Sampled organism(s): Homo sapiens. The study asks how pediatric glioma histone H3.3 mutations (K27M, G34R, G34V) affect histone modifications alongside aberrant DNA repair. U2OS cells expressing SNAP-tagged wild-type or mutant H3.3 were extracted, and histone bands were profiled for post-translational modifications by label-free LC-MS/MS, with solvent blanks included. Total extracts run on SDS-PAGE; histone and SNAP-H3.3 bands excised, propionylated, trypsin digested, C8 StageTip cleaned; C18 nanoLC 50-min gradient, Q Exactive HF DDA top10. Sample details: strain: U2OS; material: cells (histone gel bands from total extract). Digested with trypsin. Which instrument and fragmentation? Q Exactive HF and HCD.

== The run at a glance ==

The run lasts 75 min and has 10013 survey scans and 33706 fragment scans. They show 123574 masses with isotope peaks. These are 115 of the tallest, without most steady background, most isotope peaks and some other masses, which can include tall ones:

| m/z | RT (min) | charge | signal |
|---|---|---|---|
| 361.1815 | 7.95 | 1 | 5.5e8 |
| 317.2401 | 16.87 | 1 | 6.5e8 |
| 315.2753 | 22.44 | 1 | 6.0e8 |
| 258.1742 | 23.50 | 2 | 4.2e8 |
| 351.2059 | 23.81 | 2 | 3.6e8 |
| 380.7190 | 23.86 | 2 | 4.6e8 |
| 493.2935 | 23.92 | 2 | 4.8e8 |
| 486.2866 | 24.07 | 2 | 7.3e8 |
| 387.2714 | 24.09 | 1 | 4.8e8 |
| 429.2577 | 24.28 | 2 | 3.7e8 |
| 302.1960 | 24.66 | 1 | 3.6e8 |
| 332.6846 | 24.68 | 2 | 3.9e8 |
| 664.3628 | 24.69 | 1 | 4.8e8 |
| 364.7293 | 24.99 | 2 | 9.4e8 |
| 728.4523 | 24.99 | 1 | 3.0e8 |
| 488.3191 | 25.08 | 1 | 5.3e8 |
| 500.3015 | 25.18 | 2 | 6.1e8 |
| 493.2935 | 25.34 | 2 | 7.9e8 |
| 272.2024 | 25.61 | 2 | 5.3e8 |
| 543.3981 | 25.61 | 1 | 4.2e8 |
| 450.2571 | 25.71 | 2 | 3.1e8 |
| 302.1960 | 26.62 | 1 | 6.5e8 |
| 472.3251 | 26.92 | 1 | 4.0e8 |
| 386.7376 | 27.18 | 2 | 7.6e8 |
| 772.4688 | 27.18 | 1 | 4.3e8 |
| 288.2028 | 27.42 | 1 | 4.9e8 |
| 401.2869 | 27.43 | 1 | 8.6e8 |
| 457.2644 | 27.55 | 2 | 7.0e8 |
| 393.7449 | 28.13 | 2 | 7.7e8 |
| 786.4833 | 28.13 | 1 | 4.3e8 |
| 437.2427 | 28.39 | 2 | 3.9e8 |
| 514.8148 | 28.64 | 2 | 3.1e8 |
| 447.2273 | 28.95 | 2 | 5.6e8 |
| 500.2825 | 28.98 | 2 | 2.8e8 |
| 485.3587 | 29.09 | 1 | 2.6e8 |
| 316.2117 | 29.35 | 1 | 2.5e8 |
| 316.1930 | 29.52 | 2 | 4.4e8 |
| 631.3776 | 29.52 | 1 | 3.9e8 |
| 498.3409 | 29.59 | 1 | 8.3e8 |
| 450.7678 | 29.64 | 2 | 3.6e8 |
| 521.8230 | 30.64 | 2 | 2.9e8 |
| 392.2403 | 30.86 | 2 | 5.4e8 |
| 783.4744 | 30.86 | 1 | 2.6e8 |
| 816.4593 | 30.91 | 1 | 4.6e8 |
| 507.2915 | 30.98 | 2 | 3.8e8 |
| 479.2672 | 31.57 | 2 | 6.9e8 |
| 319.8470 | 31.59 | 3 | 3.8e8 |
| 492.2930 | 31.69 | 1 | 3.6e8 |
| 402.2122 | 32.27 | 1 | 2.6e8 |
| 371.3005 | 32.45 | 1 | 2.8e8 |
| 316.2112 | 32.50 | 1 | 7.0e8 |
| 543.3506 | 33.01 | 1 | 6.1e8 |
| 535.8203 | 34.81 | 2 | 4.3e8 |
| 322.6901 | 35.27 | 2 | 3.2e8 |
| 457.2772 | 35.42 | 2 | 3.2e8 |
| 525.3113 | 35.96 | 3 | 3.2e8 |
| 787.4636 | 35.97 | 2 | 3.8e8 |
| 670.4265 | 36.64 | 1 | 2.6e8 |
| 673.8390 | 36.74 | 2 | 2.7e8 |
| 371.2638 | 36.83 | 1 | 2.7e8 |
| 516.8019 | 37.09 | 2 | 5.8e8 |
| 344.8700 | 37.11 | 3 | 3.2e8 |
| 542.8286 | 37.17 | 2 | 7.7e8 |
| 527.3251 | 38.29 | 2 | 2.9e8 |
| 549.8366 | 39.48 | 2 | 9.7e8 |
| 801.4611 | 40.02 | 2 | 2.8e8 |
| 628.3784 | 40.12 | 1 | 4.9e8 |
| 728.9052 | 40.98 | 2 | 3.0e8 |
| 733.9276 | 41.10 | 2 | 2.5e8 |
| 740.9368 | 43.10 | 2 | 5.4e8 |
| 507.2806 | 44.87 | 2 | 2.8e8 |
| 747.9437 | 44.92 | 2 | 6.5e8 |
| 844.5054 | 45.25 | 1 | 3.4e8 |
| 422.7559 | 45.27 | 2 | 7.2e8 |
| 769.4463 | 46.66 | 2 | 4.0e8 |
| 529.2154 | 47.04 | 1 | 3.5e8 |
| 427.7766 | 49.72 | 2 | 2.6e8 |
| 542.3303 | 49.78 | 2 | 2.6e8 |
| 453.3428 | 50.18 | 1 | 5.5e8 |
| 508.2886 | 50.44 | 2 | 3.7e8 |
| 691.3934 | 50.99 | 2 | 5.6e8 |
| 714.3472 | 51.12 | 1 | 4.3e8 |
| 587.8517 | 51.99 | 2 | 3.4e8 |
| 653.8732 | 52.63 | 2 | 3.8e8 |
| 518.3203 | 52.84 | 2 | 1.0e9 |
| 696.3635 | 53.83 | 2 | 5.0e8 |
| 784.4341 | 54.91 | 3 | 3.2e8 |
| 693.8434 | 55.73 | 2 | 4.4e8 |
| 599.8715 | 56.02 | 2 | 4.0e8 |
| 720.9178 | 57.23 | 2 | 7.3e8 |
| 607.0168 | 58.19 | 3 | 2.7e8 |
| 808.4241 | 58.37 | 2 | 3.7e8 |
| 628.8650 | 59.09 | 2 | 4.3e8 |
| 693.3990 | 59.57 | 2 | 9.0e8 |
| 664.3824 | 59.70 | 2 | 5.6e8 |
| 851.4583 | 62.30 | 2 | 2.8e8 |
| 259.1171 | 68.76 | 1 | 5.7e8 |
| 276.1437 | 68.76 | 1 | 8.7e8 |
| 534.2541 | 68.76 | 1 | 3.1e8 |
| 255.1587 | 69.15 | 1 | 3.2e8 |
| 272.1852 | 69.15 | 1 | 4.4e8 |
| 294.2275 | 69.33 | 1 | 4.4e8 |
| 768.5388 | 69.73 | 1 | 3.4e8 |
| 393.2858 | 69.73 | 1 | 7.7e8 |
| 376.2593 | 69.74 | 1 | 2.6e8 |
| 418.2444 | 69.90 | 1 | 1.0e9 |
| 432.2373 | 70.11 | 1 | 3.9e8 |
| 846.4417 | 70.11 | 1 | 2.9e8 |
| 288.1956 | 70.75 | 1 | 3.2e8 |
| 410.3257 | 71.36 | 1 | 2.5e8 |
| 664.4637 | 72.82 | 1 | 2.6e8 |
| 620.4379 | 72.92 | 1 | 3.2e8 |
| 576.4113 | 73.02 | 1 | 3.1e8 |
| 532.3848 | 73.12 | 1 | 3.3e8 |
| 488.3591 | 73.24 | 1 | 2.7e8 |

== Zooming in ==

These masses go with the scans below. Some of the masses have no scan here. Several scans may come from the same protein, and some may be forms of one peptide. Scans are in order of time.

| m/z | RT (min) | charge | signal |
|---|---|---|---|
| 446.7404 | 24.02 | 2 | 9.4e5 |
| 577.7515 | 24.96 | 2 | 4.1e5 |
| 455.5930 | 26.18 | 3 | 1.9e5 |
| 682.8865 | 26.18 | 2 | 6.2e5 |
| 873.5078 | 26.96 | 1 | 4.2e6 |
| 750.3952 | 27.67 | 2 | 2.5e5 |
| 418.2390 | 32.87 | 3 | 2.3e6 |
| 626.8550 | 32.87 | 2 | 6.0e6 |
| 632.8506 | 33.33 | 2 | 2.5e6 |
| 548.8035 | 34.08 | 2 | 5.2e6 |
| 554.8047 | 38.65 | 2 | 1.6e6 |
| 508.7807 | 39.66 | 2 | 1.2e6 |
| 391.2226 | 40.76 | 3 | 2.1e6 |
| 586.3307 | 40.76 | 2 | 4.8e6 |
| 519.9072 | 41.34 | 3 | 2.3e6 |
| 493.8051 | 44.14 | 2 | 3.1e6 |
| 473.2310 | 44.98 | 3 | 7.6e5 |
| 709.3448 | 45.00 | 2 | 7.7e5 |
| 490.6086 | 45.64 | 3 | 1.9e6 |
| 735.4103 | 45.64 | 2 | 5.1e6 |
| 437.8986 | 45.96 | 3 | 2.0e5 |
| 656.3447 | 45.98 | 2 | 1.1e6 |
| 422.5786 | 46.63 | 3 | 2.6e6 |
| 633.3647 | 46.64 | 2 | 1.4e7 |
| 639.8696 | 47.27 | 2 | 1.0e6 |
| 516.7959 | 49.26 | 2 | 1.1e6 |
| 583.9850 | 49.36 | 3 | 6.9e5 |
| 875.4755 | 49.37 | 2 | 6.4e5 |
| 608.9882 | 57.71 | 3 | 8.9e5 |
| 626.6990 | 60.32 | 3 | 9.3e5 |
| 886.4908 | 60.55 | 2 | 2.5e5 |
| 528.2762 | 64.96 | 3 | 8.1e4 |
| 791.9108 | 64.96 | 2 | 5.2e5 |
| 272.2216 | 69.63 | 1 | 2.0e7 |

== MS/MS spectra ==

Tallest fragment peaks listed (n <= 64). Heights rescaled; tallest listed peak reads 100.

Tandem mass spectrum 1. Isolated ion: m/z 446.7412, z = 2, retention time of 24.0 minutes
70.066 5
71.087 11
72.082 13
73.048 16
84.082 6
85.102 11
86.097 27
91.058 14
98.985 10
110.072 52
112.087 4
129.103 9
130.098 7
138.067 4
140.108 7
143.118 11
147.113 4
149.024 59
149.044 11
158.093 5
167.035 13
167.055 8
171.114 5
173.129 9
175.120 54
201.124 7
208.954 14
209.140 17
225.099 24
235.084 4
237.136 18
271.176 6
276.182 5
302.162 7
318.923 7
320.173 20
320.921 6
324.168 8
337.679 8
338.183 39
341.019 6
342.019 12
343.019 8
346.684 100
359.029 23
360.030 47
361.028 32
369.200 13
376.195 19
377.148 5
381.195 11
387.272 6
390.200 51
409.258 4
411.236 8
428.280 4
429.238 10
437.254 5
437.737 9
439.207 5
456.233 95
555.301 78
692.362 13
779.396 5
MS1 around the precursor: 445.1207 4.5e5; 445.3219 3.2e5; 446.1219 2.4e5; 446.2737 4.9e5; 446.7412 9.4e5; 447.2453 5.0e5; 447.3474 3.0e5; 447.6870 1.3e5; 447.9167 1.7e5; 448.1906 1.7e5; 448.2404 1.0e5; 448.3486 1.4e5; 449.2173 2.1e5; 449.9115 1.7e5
Top candidate: LSHVSGHR
Estimated confidence: 99%
Labelled peaks:
72.082  immonium V
86.097  immonium L/I
110.072  immonium H
112.087  immonium R-NH3
158.093  y1-NH3
173.129  a2
175.120  y1
201.124  b2
209.140  HV-CO internal
225.099  SH internal
237.136  HV internal
320.173  b3-H2O
324.168  SHV internal
337.679  y6-H2O^2
338.183  b3
346.684  y6^2
369.200  y3
381.195  y7-H2O^2
390.200  y7^2
409.258  a4
437.254  b4
437.737  prec-H2O^2
439.207  y4-NH3
456.233  y4
555.301  y5
692.362  y6
779.396  y7

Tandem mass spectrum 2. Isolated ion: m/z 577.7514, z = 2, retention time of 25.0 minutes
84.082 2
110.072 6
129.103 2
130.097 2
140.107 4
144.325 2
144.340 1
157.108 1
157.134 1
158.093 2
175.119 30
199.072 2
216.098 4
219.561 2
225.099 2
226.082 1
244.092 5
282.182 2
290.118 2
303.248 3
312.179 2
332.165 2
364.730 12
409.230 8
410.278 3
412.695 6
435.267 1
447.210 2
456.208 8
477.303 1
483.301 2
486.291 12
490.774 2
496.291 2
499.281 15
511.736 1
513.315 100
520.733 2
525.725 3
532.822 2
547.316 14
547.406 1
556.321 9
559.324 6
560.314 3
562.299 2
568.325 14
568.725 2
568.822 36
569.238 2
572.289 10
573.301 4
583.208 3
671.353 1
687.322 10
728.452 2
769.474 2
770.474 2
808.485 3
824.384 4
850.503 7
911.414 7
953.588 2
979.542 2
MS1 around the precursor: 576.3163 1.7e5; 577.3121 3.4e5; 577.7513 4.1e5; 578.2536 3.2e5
Top candidate: NESHDYPHR
Estimated confidence: 99%
Labelled peaks:
110.072  immonium H
157.108  y1-H2O
158.093  y1-NH3
175.119  y1
216.098  a2
226.082  b2-H2O
244.092  b2
312.179  y2
409.230  y3
412.695  y6^2
447.210  y7-H2O^2
456.208  y7^2
511.736  y8-H2O^2
520.733  y8^2
569.238  prec-NH3^2
572.289  y4
583.208  b5
687.322  y5
824.384  y6
911.414  y7

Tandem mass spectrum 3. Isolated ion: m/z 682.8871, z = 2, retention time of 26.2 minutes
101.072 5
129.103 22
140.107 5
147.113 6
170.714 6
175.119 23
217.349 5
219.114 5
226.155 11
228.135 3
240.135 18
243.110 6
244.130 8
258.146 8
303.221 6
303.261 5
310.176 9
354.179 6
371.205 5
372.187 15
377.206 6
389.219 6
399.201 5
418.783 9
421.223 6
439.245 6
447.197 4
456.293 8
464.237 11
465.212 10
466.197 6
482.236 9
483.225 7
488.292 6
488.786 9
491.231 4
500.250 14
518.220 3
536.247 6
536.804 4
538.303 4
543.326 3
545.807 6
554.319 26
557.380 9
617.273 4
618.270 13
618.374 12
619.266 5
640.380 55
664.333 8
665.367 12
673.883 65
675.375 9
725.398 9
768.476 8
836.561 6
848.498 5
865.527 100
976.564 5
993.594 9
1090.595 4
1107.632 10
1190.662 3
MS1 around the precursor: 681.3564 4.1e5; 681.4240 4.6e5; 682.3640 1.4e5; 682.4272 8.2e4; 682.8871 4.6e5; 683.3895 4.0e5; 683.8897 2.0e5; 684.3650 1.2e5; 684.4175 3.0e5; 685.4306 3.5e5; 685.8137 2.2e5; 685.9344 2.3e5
Top candidate: EKNQPKPSPK[+56.0262]R
Estimated confidence: 90%
Labelled peaks:
101.072  immonium Q
175.119  y1
226.155  PK internal
240.135  b2-H2O
243.110  NQ internal
258.146  b2
354.179  b3-H2O
371.205  KNQ internal
372.187  b3
456.293  y3
482.236  b4-H2O
483.225  b4-NH3
488.292  y8-H2O^2
488.786  y8-NH3^2
500.250  b4
543.326  y4
545.807  y9-NH3^2
554.319  y9^2
618.374  y10^2
640.380  y5
673.883  prec-H2O^2
725.398  b6
768.476  y6
848.498  y7-NH3
865.527  y7
976.564  y8-NH3
993.594  y8
1090.595  y9-NH3
1107.632  y9
1190.662  b10

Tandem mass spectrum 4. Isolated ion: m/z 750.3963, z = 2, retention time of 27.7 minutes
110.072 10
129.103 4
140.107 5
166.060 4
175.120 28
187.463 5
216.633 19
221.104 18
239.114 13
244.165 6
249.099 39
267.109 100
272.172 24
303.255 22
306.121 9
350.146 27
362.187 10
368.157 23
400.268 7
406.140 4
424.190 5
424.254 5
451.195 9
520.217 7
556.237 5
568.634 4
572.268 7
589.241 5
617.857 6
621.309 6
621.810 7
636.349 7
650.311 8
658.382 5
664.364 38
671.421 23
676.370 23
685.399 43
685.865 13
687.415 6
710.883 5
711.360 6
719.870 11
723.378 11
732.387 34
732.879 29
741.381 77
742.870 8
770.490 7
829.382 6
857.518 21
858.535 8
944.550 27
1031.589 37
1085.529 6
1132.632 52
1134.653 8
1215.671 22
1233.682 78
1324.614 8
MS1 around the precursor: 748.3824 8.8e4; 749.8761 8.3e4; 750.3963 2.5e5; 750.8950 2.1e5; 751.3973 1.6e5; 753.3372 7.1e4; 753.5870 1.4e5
Top candidate: EHTTSSSVSK[+56.0262]KPR
Estimated confidence: 80%
Runners-up: EHTTSSSVSKK[+56.0262]PR (confidence 5%)
The fragments leave the site open.
Labelled peaks (first sequence):
110.072  immonium H
175.120  y1
239.114  a2
249.099  b2-H2O
267.109  b2
272.172  y2
350.146  b3-H2O
368.157  b3
400.268  y3
451.195  b4-H2O
556.237  b5
671.421  y5
770.490  y6
857.518  y7
944.550  y8
1031.589  y9
1132.632  y10
1215.671  y11-H2O
1233.682  y11

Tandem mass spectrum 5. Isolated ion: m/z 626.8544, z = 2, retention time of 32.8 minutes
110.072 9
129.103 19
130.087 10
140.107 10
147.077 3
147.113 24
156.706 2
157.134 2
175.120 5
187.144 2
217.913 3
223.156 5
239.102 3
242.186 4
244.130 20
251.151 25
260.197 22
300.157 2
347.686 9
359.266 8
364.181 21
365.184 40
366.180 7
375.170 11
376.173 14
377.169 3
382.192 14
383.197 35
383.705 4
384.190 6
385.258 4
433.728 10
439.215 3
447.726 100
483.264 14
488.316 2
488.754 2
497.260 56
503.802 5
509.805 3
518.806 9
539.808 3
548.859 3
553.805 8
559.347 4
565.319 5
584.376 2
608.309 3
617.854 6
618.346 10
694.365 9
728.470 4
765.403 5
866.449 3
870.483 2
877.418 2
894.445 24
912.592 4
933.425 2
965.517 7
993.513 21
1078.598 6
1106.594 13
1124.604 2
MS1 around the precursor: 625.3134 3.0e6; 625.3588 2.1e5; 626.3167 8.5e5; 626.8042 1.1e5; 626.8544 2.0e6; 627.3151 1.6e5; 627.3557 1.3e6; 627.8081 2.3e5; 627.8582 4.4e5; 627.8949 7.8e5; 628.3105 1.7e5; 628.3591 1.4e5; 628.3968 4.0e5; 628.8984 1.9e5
Top candidate: RK[+56.0262]SHEAEVLK
Estimated confidence: 85%
Runners-up: something unlisted (confidence 15%)
Labelled peaks:
110.072  immonium H
129.103  y1-H2O
130.087  y1-NH3
147.113  y1
242.186  y2-H2O
260.197  y2
300.157  AEV internal
347.686  b5^2
359.266  y3
439.215  b7-NH3^2
447.726  b7^2
497.260  b8^2
553.805  b9^2
559.347  y5
565.319  b4
617.854  prec-H2O^2
618.346  prec-NH3^2
694.365  b5
765.403  b6
866.449  a7
877.418  b7-NH3
894.445  b7
965.517  a8
993.513  b8
1078.598  y9-H2O
1106.594  b9

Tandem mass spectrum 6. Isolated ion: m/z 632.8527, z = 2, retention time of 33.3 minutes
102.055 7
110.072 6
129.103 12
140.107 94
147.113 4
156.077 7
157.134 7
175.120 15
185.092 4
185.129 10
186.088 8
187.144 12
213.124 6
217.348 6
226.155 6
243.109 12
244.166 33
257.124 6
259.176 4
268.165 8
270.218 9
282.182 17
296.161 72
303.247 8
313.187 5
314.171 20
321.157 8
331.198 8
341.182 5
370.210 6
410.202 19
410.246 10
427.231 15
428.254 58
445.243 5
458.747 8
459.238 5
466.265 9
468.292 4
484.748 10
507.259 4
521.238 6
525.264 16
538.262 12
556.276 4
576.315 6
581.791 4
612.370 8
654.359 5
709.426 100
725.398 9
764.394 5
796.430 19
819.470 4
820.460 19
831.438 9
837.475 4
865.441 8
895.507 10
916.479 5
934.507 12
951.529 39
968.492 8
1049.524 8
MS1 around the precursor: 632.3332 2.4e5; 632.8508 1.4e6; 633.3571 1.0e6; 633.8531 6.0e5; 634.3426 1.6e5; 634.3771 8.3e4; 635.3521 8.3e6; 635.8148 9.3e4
Top candidate: EK[+56.0262]NQPK[+56.0262]PSPK
Estimated confidence: 90%
Labelled peaks:
102.055  a1
129.103  y1-H2O
147.113  y1
185.092  PS internal
226.155  y2-H2O
243.109  NQ internal
244.166  y2
282.182  PK[+56.0262] internal
296.161  b2-H2O
313.187  y3-H2O
314.171  b2
331.198  y3
410.202  b3-H2O
410.246  y4-H2O
427.231  K[+56.0262]NQ internal
428.254  y4
458.747  b7-H2O^2
459.238  b7-NH3^2
466.265  PK[+56.0262]PS internal
538.262  b4-H2O
556.276  b4
612.370  y5
709.426  y6
819.470  y7-H2O
820.460  y7-NH3
837.475  y7
916.479  b7-H2O
934.507  b7
951.529  y8

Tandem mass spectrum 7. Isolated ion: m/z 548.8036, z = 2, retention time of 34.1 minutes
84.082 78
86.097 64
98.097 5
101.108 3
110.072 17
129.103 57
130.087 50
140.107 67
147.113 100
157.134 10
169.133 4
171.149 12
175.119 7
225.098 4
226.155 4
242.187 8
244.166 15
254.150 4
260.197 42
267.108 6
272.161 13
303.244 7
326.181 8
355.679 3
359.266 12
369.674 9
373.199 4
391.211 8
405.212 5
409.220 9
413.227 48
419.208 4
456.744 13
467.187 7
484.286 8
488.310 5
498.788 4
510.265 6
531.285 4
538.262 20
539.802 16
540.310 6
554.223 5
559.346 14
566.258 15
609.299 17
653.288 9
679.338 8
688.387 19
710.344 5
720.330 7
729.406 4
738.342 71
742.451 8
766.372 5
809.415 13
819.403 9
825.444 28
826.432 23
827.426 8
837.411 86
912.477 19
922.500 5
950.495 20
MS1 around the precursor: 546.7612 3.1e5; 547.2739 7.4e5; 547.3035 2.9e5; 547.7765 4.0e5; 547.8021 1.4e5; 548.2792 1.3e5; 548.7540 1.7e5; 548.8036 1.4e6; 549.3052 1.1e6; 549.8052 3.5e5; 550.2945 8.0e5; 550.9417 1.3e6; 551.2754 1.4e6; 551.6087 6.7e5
Compared with scan 5, the neutral mass is about 156.10 Da lighter. The peaks in common include scan 5's y1, y2, y3 and y5. Moved by the same mass, divided by the ion's charge: scan 5's b4 to 409.220 (b3 here), b5 to 538.262 (b4 here), b6 to 609.299 (b5 here), b7 to 738.342 (b6 here), b7^2 to 369.674 (b6^2 here).
Top candidate: K[+56.0262]SHEAEVLK
Estimated confidence: 50%
Runners-up: [+56.0262]-KSHEAEVLK (confidence 35%)
The fragments leave the site open.
Labelled peaks (first sequence):
84.082  immonium K-NH3
86.097  immonium L/I
101.108  immonium K
110.072  immonium H
129.103  y1-H2O
130.087  y1-NH3
147.113  y1
157.134  a1
225.098  SH internal
242.187  y2-H2O
244.166  a2
254.150  b2-H2O
260.197  y2
267.108  HE internal
272.161  b2
359.266  y3
369.674  b6^2
391.211  b3-H2O
409.220  b3
413.227  y7^2
419.208  b7^2
456.744  y8^2
467.187  HEAE internal
488.310  y4
510.265  a4
538.262  b4
539.802  prec-H2O^2
559.346  y5
609.299  b5
688.387  y6
710.344  a6
720.330  b6-H2O
738.342  b6
809.415  a7
819.403  b7-H2O
825.444  y7
837.411  b7
912.477  y8
922.500  a8
950.495  b8

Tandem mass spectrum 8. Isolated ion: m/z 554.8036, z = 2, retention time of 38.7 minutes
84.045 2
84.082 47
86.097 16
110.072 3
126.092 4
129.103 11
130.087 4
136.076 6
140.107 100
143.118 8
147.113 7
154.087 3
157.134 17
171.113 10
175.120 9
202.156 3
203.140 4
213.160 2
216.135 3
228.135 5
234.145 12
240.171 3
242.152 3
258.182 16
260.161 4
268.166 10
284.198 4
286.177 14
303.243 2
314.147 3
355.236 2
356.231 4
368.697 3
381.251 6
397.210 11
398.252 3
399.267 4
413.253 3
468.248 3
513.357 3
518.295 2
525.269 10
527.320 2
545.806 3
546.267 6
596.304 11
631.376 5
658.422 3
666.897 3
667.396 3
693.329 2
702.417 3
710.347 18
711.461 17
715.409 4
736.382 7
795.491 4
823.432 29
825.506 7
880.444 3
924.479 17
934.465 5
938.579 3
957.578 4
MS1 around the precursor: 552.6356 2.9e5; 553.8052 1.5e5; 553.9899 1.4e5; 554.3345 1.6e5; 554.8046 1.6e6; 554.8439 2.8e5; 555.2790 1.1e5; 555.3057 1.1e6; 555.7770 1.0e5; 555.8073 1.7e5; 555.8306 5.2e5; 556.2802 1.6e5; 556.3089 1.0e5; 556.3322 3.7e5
Top candidate: K[+56.0262]TLNAGAYSK
Estimated confidence: 90%
Labelled peaks:
84.082  immonium K-NH3
86.097  immonium L/I
129.103  y1-H2O
130.087  y1-NH3
136.076  immonium Y
147.113  y1
157.134  a1
216.135  y2-H2O
234.145  y2
258.182  a2
268.166  b2-H2O
286.177  b2
314.147  NAGA internal
381.251  b3-H2O
397.210  y3
468.248  y4
525.269  y5
596.304  y6
693.329  y7-NH3
710.347  y7
823.432  y8
924.479  y9

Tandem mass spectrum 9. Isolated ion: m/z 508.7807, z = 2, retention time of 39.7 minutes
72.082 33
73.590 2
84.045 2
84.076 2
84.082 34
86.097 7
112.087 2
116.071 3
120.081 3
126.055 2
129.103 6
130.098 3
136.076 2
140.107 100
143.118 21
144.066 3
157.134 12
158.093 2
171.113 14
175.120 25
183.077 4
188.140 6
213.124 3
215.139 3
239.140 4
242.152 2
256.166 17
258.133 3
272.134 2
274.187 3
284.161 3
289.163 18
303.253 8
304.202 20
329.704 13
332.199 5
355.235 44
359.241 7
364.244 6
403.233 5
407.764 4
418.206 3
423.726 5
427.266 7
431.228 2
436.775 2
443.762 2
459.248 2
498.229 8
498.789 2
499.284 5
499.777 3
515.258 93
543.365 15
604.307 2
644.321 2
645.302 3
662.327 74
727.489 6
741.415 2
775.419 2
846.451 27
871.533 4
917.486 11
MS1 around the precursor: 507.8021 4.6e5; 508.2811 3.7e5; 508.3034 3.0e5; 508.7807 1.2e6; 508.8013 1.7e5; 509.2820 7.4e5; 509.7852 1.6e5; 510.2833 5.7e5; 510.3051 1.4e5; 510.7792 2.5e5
Top candidate: VAK[+56.0262]FPENR
Estimated confidence: 90%
Labelled peaks:
72.082  immonium V
84.045  immonium E-H2O
112.087  immonium R-NH3
120.081  immonium F
143.118  a2
158.093  y1-NH3
171.113  b2
175.120  y1
256.166  AK[+56.0262] internal
258.133  y4^2
272.134  y2-NH3
289.163  y2
304.202  K[+56.0262]F-CO internal
332.199  K[+56.0262]F internal
355.235  b3
403.233  AK[+56.0262]F internal
418.206  y3
423.726  y6^2
459.248  y7^2
498.229  y4-NH3
499.777  prec-H2O^2
515.258  y4
644.321  y5-H2O
645.302  y5-NH3
662.327  y5
846.451  y6
917.486  y7

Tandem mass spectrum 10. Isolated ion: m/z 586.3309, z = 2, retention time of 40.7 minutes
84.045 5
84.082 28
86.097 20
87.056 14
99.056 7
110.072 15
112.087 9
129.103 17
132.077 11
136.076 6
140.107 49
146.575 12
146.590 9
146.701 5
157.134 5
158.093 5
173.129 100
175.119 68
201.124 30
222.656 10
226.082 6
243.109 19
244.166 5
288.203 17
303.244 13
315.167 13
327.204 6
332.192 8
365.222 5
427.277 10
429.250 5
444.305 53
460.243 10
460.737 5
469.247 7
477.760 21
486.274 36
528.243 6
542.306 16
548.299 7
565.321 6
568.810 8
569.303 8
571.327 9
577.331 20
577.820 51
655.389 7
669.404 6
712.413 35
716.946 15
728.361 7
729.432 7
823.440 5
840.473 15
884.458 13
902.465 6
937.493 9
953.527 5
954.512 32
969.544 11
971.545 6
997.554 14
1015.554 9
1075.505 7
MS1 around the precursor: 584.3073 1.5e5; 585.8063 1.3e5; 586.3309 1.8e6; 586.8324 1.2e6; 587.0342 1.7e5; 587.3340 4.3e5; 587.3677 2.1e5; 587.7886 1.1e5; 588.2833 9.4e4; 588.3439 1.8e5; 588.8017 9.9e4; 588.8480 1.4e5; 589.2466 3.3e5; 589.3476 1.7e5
Top candidate: SINQGLDRLR
Estimated confidence: 99%
Labelled peaks:
84.045  immonium Q-NH3
86.097  immonium L/I
87.056  immonium N
112.087  immonium R-NH3
158.093  y1-NH3
173.129  a2
175.119  y1
201.124  b2
243.109  NQ internal
288.203  y2
315.167  b3
365.222  y6^2
427.277  y3-NH3
429.250  y7^2
444.305  y3
477.760  y8-NH3^2
486.274  y8^2
542.306  y4-NH3
577.331  prec-H2O^2
577.820  prec-NH3^2
655.389  y5-NH3
712.413  y6-NH3
728.361  b7
729.432  y6
840.473  y7-NH3
884.458  b8
953.527  y8-H2O
954.512  y8-NH3
969.544  a9
971.545  y8
997.554  b9

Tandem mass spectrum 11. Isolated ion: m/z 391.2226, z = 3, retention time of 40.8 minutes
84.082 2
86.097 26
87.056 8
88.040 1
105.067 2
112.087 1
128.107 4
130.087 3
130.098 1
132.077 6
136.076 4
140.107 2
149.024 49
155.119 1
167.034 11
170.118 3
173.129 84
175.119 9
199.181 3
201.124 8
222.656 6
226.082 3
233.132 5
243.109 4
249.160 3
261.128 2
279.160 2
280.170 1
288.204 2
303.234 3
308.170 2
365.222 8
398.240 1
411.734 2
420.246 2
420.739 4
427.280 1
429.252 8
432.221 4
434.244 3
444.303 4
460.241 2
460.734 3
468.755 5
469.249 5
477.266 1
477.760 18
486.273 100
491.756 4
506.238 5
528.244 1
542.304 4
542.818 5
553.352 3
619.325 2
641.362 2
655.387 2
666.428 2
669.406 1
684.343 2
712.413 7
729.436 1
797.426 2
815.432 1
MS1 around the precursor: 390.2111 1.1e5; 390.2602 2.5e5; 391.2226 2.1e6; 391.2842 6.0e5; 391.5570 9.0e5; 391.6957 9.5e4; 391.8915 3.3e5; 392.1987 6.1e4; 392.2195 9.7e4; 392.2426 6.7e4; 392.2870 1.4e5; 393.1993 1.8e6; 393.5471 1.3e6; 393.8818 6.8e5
The same neutral mass as scan 10, at another charge and at about the same time. Recurring here: that scan's b2, y1, y2, y3, y6, y6^2, y7^2 and y8^2.
Top candidate: SINQGLDRLR
Estimated confidence: 99%
Labelled peaks:
86.097  immonium L/I
87.056  immonium N
88.040  immonium D
112.087  immonium R-NH3
173.129  a2
175.119  y1
201.124  b2
222.656  y3^2
243.109  NQ internal
280.170  y4^2
288.204  y2
365.222  y6^2
420.246  y7-H2O^2
420.739  y7-NH3^2
427.280  y3-NH3
429.252  y7^2
444.303  y3
477.266  y8-H2O^2
477.760  y8-NH3^2
486.273  y8^2
542.304  y4-NH3
542.818  y9^2
655.387  y5-NH3
712.413  y6-NH3
729.436  y6

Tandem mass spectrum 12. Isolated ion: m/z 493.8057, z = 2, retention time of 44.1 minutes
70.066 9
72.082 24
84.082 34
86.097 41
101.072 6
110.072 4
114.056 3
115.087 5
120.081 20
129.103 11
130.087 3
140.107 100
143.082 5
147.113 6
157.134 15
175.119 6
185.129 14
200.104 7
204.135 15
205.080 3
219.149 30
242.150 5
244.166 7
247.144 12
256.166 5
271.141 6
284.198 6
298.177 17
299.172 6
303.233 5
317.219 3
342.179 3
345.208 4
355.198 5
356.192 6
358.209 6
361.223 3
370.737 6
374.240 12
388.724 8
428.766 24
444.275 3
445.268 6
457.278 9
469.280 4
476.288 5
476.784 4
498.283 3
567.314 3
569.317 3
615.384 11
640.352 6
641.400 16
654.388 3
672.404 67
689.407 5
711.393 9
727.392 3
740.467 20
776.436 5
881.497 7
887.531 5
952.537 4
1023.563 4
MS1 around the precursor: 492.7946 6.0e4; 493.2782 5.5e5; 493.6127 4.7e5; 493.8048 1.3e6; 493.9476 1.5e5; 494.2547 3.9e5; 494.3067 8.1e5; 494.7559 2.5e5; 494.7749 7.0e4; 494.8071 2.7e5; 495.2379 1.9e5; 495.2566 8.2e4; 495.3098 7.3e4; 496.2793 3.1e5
Top candidate: VFVK[+56.0262]VNPK
Estimated confidence: 90%
Labelled peaks:
70.066  immonium P
72.082  immonium V
84.082  immonium K-NH3
120.081  immonium F
129.103  y1-H2O
130.087  y1-NH3
147.113  y1
219.149  a2
244.166  y2
247.144  b2
358.209  y3
370.737  y6^2
444.275  y7^2
457.278  y4
641.400  y5
740.467  y6
887.531  y7

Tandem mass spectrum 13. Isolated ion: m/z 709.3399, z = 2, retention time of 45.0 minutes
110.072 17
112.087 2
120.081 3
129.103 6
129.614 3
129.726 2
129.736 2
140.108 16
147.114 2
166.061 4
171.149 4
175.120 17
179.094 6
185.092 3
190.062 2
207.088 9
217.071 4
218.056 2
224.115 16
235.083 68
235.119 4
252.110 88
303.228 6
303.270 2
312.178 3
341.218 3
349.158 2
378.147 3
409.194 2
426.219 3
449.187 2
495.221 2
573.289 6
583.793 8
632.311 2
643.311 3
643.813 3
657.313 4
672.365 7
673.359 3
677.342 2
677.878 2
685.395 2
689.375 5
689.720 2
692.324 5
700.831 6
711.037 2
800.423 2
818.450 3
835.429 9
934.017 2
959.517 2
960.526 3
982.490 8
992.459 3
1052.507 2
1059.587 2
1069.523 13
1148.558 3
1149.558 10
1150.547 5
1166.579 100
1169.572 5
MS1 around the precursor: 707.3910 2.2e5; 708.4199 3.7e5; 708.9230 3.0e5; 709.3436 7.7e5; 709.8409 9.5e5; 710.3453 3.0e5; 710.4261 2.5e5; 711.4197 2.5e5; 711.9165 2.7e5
Top candidate: NHPSFYVFNHR
Estimated confidence: 99%
Labelled peaks:
110.072  immonium H
112.087  immonium R-NH3
120.081  immonium F
175.120  y1
185.092  PS internal
224.115  a2
235.083  b2-NH3
235.119  HP internal
252.110  b2
312.178  y2
349.158  b3
409.194  y3-NH3
426.219  y3
495.221  PSFY internal
573.289  y4
583.793  y9^2
643.311  y10-H2O^2
643.813  y10-NH3^2
672.365  y5
700.831  prec-NH3^2
835.429  y6
982.490  y7
992.459  b8
1052.507  y8-NH3
1069.523  y8
1148.558  y9-H2O
1149.558  y9-NH3
1166.579  y9

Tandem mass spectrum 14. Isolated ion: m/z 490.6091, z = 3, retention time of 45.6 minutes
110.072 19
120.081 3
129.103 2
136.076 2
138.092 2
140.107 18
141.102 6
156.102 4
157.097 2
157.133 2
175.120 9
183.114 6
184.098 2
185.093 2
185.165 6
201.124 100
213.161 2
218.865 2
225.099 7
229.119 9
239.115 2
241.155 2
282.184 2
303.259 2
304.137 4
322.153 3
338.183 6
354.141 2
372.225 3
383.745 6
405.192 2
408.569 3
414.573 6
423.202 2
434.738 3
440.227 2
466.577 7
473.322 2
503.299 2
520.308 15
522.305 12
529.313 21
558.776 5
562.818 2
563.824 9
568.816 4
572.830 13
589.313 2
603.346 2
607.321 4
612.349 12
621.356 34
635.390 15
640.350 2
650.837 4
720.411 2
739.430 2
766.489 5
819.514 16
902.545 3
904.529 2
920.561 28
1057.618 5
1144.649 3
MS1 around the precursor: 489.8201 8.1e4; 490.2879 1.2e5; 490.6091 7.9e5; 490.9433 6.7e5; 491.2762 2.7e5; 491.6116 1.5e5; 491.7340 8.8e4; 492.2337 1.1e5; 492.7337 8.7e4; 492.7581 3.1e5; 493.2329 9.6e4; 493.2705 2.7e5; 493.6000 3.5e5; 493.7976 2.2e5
Top candidate: DLPSHTK[+56.0262]IK[+56.0262]YR
Estimated confidence: 90%
Labelled peaks:
110.072  immonium H
136.076  immonium Y
157.097  PS-CO internal
175.120  y1
185.093  PS internal
201.124  a2
225.099  SH internal
229.119  b2
239.115  HT internal
322.153  PSH internal
338.183  y2
414.573  y9^3
423.202  PSHT internal
520.308  y7-H2O^2
522.305  y3
529.313  y7^2
563.824  y8-H2O^2
572.830  y8^2
607.321  PSHTK[+56.0262] internal
612.349  y9-H2O^2
621.356  y9^2
635.390  y4
720.411  PSHTK[+56.0262]I internal
819.514  y5
902.545  y6-H2O
920.561  y6
1057.618  y7
1144.649  y8

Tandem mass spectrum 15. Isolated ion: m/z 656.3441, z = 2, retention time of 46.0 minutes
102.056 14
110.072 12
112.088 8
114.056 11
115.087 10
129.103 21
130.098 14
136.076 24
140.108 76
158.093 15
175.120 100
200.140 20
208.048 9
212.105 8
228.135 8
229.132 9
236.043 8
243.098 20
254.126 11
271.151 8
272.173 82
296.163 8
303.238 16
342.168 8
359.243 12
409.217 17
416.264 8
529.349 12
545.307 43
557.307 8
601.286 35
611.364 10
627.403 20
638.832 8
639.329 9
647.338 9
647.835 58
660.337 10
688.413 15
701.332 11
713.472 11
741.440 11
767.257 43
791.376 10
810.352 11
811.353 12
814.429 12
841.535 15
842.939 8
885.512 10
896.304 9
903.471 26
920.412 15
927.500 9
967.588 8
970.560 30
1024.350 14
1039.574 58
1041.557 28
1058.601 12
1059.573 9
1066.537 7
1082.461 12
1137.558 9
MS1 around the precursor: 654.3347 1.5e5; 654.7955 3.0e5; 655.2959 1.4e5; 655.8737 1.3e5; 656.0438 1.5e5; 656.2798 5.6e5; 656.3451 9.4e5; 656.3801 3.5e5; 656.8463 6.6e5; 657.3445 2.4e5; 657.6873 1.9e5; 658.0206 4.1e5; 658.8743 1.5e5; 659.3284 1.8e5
Top candidate: NRNLLYEYAR
Estimated confidence: 99%
Labelled peaks:
102.056  immonium E
112.088  immonium R-NH3
136.076  immonium Y
158.093  y1-NH3
175.120  y1
229.132  y2-NH3
254.126  b2-NH3
271.151  b2
342.168  y5-H2O^2
409.217  y3
611.364  b5
647.338  prec-H2O^2
647.835  prec-NH3^2
701.332  y5
903.471  b7
927.500  y7
1041.557  y8
1066.537  b8
1137.558  b9

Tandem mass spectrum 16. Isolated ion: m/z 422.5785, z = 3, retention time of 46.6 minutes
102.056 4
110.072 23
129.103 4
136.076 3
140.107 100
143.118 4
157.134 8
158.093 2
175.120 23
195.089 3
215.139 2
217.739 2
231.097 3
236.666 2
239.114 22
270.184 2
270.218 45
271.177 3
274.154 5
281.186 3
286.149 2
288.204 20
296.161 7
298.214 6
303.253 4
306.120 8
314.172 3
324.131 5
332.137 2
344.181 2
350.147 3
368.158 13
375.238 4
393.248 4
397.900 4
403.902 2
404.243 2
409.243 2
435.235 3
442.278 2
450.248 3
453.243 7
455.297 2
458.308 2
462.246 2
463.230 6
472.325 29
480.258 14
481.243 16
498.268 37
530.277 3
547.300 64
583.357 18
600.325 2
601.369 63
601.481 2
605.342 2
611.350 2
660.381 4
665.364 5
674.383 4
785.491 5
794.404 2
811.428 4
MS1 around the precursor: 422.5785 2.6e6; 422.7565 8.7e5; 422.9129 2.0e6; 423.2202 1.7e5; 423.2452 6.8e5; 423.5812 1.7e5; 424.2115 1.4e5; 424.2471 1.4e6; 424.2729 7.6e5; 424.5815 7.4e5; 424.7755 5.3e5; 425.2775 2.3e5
Top candidate: HTELK[+56.0262]EK[+56.0262]LR
Estimated confidence: 90%
Labelled peaks:
102.056  immonium E
110.072  immonium H
158.093  y1-NH3
175.120  y1
236.666  y3^2
239.114  b2
271.177  y2-NH3
288.204  y2
344.181  TEL internal
350.147  b3-H2O
368.158  b3
393.248  y5^2
453.243  a4
455.297  y3-NH3
463.230  b4-H2O
472.325  y3
481.243  b4
583.357  y4-H2O
601.369  y4
665.364  b5
785.491  y5
794.404  b6

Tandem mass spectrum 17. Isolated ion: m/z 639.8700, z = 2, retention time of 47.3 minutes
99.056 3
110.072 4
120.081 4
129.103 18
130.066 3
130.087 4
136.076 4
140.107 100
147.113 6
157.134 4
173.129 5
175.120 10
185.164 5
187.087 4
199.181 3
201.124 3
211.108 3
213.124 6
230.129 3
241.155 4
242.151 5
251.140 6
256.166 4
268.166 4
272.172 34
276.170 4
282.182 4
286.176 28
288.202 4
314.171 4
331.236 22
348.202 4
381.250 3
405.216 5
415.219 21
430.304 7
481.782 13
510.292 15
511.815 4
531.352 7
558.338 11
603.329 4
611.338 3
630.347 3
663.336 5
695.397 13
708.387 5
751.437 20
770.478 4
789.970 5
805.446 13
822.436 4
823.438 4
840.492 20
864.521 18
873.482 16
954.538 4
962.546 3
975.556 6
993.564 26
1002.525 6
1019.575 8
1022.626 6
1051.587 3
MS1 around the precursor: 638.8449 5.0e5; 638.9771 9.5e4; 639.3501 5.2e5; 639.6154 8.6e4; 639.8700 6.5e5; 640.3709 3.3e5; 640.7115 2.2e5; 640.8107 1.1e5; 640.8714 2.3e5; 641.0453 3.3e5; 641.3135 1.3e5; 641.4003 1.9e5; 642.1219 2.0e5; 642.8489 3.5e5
Top candidate: TK[+56.0262]ELGYTVK[+56.0262]K
Estimated confidence: 90%
Labelled peaks:
129.103  y1-H2O
130.087  y1-NH3
136.076  immonium Y
147.113  y1
268.166  b2-H2O
286.176  b2
331.236  y2
415.219  b3
430.304  y3
510.292  b4-H2O
531.352  y4
751.437  y6
864.521  y7
975.556  y8-H2O
993.564  y8

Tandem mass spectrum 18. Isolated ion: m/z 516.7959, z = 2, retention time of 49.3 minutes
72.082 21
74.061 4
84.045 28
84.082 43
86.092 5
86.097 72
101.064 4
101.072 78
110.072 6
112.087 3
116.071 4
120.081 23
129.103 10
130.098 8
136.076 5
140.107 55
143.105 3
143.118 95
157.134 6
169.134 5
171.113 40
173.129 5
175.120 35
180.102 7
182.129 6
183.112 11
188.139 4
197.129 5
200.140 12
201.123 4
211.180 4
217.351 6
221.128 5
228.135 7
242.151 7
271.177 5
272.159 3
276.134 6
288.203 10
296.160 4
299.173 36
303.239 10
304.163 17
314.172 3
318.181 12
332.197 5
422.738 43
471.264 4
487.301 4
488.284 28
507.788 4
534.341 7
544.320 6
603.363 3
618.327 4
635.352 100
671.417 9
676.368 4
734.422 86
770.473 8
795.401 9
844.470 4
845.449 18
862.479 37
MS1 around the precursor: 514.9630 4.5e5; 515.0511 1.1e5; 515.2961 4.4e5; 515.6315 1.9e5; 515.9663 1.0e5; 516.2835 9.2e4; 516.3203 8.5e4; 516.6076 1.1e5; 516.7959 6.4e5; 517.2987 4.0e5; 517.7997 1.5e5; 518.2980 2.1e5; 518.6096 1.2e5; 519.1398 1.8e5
Top candidate: GLQVFK[+56.0262]ER
Estimated confidence: 90%
Labelled peaks:
72.082  immonium V
84.045  immonium E-H2O
86.097  immonium L/I
101.072  immonium Q
112.087  immonium R-NH3
120.081  immonium F
143.118  a2
171.113  b2
175.120  y1
200.140  QV-CO internal
228.135  QV internal
242.151  LQ internal
271.177  a3
296.160  K[+56.0262]E-H2O internal
299.173  b3
304.163  y2
314.172  K[+56.0262]E internal
318.181  y4^2
332.197  FK[+56.0262] internal
422.738  y6-H2O^2
488.284  y3
507.788  prec-H2O^2
618.327  y4-NH3
635.352  y4
734.422  y5
844.470  y6-H2O
845.449  y6-NH3
862.479  y6

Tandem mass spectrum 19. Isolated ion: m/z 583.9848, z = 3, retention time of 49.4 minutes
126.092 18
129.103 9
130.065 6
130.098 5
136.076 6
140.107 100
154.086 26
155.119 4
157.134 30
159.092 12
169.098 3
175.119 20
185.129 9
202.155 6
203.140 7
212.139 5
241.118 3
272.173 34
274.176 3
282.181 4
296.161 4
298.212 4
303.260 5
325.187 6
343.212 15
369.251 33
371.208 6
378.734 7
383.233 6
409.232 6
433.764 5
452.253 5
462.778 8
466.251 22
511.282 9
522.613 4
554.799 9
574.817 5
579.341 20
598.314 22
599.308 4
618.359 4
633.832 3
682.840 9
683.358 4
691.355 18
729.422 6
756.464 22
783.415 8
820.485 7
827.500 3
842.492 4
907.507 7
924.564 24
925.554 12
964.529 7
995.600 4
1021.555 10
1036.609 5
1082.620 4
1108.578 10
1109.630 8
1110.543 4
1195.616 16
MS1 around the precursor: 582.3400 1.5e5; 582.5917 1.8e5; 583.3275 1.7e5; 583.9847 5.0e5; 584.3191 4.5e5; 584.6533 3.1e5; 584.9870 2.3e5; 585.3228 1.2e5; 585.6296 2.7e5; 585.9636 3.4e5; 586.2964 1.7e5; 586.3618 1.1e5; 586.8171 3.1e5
Top candidate: ALK[+56.0262]WSSGGSGK[+56.0262]LGHPR
Estimated confidence: 90%
Labelled peaks:
157.134  a2
159.092  immonium W
175.119  y1
185.129  b2
272.173  y2
298.212  LK[+56.0262] internal
343.212  K[+56.0262]W-CO internal
369.251  b3
371.208  K[+56.0262]W internal
409.232  y3
466.251  y4
511.282  y10^2
522.613  y14^3
554.799  y11^2
579.341  y5
598.314  y12^2
682.840  y13-NH3^2
691.355  y13^2
783.415  y14^2
820.485  y7
907.507  y8
964.529  y9
1021.555  y10
1108.578  y11
1195.616  y12

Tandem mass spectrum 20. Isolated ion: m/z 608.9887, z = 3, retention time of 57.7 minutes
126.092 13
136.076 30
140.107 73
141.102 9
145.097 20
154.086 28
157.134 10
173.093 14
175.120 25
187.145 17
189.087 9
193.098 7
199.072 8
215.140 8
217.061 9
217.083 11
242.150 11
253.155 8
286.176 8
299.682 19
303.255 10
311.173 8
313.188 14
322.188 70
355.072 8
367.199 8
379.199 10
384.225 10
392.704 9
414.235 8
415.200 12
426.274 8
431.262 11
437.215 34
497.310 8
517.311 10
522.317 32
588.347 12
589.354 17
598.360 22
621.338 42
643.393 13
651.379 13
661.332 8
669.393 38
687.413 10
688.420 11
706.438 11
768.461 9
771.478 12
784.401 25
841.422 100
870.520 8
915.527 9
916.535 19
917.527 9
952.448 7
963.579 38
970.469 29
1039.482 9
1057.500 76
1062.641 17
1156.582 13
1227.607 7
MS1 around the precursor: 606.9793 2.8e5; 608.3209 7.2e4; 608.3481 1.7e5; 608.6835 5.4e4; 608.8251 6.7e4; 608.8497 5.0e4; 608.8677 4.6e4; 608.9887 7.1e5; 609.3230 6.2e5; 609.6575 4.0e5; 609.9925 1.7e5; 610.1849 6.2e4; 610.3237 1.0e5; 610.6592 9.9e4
Top candidate: TAIQK[+56.0262]AVSEGYK[+56.0262]DFR
Estimated confidence: 90%
Labelled peaks:
136.076  immonium Y
145.097  a2
173.093  b2
175.120  y1
189.087  SE-CO internal
199.072  SE-H2O internal
217.083  SE internal
242.150  IQ internal
286.176  b3
299.682  b5^2
311.173  y4^2
313.188  QK[+56.0262] internal
322.188  y2
384.225  QK[+56.0262]A internal
392.704  y5^2
414.235  b4
426.274  IQK[+56.0262] internal
437.215  y3
497.310  AIQK[+56.0262] internal
598.360  b5
621.338  y4
651.379  b6-H2O
669.393  b6
768.461  b7
784.401  y5
841.422  y6
952.448  y7-H2O
970.469  y7
1039.482  y8-H2O
1057.500  y8
1156.582  y9
1227.607  y10

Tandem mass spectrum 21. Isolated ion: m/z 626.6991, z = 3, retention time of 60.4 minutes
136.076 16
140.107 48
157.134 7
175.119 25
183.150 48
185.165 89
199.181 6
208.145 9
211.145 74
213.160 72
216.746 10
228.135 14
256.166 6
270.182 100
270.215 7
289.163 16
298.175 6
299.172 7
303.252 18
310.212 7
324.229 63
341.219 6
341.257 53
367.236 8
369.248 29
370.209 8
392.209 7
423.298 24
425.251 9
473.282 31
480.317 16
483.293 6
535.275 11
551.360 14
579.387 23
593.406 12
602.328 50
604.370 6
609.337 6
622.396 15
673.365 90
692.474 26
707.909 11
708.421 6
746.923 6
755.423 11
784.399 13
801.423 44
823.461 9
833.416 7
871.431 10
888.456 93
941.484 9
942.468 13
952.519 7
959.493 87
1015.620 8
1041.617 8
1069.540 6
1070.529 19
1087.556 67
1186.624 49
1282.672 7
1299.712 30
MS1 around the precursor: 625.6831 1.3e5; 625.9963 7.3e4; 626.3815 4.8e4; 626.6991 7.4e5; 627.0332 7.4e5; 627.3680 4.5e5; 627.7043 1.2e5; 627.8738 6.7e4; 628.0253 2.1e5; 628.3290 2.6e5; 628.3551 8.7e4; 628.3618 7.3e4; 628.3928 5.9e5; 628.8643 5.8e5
Top candidate: VLGVPIIVQASQAEK[+56.0262]NR
Estimated confidence: 90%
Labelled peaks:
175.119  y1
183.150  PI-CO internal
185.165  a2
211.145  PI internal
213.160  b2
228.135  VQ internal
270.182  b3
289.163  y2
299.172  K[+56.0262]N internal
310.212  VPI internal
324.229  PII internal
341.219  IVQ internal
341.257  a4
367.236  LGVP internal
369.248  b4
392.209  y6-H2O^2
423.298  VPII internal
473.282  y3
535.275  y9-H2O^2
551.360  PIIVQ internal
579.387  b6
602.328  y4
622.396  PIIVQA internal
673.365  y5
692.474  b7
755.423  y13^2
784.399  y6-NH3
801.423  y6
871.431  y7-NH3
888.456  y7
941.484  y8-H2O
942.468  y8-NH3
959.493  y8
1069.540  y9-H2O
1070.529  y9-NH3
1087.556  y9
1186.624  y10
1282.672  y11-NH3
1299.712  y11

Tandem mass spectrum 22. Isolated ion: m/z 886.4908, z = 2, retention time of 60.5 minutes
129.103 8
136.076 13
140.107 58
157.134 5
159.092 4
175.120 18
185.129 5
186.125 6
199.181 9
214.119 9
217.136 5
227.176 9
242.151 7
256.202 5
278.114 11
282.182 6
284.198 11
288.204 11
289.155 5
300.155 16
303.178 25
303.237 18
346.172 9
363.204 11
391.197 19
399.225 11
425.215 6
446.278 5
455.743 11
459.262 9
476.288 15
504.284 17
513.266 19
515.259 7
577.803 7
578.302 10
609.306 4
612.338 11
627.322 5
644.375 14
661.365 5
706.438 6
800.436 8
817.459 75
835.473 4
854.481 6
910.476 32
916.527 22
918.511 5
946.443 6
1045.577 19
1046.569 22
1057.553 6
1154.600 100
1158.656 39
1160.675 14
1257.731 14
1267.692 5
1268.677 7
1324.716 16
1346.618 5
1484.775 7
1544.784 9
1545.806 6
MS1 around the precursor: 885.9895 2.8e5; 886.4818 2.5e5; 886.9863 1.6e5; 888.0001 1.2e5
Top candidate: IIGYGLPFPK[+56.0262]NPDQR as its M+1 isotope
Estimated confidence: 90%
Labelled peaks:
136.076  immonium Y
175.120  y1
199.181  a2
227.176  b2
256.202  a3
278.114  GYG internal
284.198  b3
303.178  y2
391.197  IGYG internal
455.743  y7^2
476.288  a5
504.284  b5
515.259  y4
577.803  y9^2
578.302  y9^2+i
910.476  y7
1057.553  y8
1154.600  y9
1267.692  y10
1324.716  y11
1544.784  y13

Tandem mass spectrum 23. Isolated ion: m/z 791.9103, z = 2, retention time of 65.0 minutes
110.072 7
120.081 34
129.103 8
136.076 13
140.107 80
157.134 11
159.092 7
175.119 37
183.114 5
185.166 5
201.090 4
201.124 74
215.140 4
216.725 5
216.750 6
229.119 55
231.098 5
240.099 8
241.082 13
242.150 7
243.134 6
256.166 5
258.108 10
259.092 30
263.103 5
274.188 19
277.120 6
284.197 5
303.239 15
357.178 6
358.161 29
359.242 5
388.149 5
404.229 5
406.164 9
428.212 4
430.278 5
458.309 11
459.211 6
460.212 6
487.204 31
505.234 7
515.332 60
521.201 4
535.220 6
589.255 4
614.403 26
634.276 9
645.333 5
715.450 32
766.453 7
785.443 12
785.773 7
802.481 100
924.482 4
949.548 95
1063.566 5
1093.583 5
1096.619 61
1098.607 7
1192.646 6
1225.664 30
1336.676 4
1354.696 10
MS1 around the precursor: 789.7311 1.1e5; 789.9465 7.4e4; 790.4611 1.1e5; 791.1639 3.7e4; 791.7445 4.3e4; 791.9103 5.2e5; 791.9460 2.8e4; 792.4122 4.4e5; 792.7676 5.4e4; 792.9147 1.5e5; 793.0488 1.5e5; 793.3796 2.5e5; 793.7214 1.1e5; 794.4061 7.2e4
Top candidate: DLEEFFSTVGK[+56.0262]VR
Estimated confidence: 90%
Labelled peaks:
120.081  immonium F
175.119  y1
201.124  a2
215.140  LE-CO internal
229.119  b2
231.098  EE-CO internal
241.082  EE-H2O internal
242.150  GK[+56.0262] internal
243.134  LE internal
259.092  EE internal
274.188  y2
277.120  EF internal
284.197  K[+56.0262]V internal
358.161  b3
388.149  EEF-H2O internal
406.164  EEF internal
458.309  y3
459.211  a4
487.204  b4
515.332  y4
614.403  y5
634.276  b5
715.450  y6
802.481  y7
949.548  y8
1096.619  y9
1225.664  y10
1354.696  y11

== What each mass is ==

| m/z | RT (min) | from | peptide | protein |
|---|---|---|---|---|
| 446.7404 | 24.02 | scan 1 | LSHVSGHR | SARS2 |
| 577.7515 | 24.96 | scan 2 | NESHDYPHR | PTPN2 |
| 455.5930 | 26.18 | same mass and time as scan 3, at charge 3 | EKNQPKPSPK[+56.0262]R | LRPAP1 |
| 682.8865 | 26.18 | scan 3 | EKNQPKPSPK[+56.0262]R | LRPAP1 |
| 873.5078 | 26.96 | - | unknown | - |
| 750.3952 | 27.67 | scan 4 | EHTTSSSVSK[+56.0262]KPR (site uncertain) | CWC15 |
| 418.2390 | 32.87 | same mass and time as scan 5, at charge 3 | RK[+56.0262]SHEAEVLK | STMN1 |
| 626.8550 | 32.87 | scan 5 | RK[+56.0262]SHEAEVLK | STMN1 |
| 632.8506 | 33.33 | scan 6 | EK[+56.0262]NQPK[+56.0262]PSPK | LRPAP1 |
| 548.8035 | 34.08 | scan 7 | K[+56.0262]SHEAEVLK (site uncertain) | STMN1 |
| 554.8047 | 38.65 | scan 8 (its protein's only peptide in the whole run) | K[+56.0262]TLNAGAYSK | PPT1 (rests on one peptide) |
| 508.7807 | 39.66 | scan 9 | VAK[+56.0262]FPENR | PTPN2 |
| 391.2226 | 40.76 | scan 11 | SINQGLDRLR | LRPAP1 |
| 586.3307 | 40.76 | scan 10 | SINQGLDRLR | LRPAP1 |
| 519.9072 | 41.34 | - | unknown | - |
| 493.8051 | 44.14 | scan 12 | VFVK[+56.0262]VNPK | FN3KRP |
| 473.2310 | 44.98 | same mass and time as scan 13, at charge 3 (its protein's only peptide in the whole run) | NHPSFYVFNHR | MMGT1 (rests on one peptide) |
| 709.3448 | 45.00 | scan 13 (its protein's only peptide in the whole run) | NHPSFYVFNHR | MMGT1 (rests on one peptide) |
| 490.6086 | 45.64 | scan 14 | DLPSHTK[+56.0262]IK[+56.0262]YR | CWC15 |
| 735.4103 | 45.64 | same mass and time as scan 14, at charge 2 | DLPSHTK[+56.0262]IK[+56.0262]YR | CWC15 |
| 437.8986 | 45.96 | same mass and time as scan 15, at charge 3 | NRNLLYEYAR | SARS2 |
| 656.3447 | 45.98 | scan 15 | NRNLLYEYAR | SARS2 |
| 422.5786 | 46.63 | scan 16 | HTELK[+56.0262]EK[+56.0262]LR | LRPAP1 |
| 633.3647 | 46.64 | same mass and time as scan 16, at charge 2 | HTELK[+56.0262]EK[+56.0262]LR | LRPAP1 |
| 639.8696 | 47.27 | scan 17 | TK[+56.0262]ELGYTVK[+56.0262]K | LRPAP1 |
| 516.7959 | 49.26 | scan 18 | GLQVFK[+56.0262]ER | FARSB |
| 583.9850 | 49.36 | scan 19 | ALK[+56.0262]WSSGGSGK[+56.0262]LGHPR | GET4 |
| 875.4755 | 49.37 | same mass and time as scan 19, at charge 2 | ALK[+56.0262]WSSGGSGK[+56.0262]LGHPR | GET4 |
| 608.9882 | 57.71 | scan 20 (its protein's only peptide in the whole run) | TAIQK[+56.0262]AVSEGYK[+56.0262]DFR | CDA (rests on one peptide) |
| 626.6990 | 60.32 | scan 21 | VLGVPIIVQASQAEK[+56.0262]NR | RBM39 |
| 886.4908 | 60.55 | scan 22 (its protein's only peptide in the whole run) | IIGYGLPFPK[+56.0262]NPDQR as its M+1 isotope | DNAJB4 (rests on one peptide) |
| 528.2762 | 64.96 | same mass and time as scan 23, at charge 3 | DLEEFFSTVGK[+56.0262]VR | RBM39 |
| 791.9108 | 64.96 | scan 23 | DLEEFFSTVGK[+56.0262]VR | RBM39 |
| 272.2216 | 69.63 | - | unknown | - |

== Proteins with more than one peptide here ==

- Scans 1 and 15: 2 peptides of Serine--tRNA ligase, mitochondrial (SARS2, Q9NP81). These scans cover residues 40-49 and 220-227 of its 518 residues.
- Scans 2 and 9: 2 peptides of Tyrosine-protein phosphatase non-receptor type 2 (PTPN2, P17706). These scans cover residues 27-43 of its 415 residues.
- Scans 3, 6, 10, 11, 16 and 17: 5 peptides of Alpha-2-macroglobulin receptor-associated protein (LRPAP1, P30533). These scans cover residues 38-48, 221-239 and 331-340 of its 357 residues.
- Scans 4 and 14: 2 peptides of Spliceosome-associated protein CWC15 homolog (CWC15, Q9P013). These scans cover residues 34-44 and 82-94 of its 229 residues.
- Scans 5 and 7: 2 peptides of Stathmin (STMN1, P16949). These scans cover residues 61-70 of its 149 residues.
- Scans 21 and 23: 2 peptides of RNA-binding protein 39 (RBM39, Q14498). These scans cover residues 168-180 and 218-234 of its 530 residues.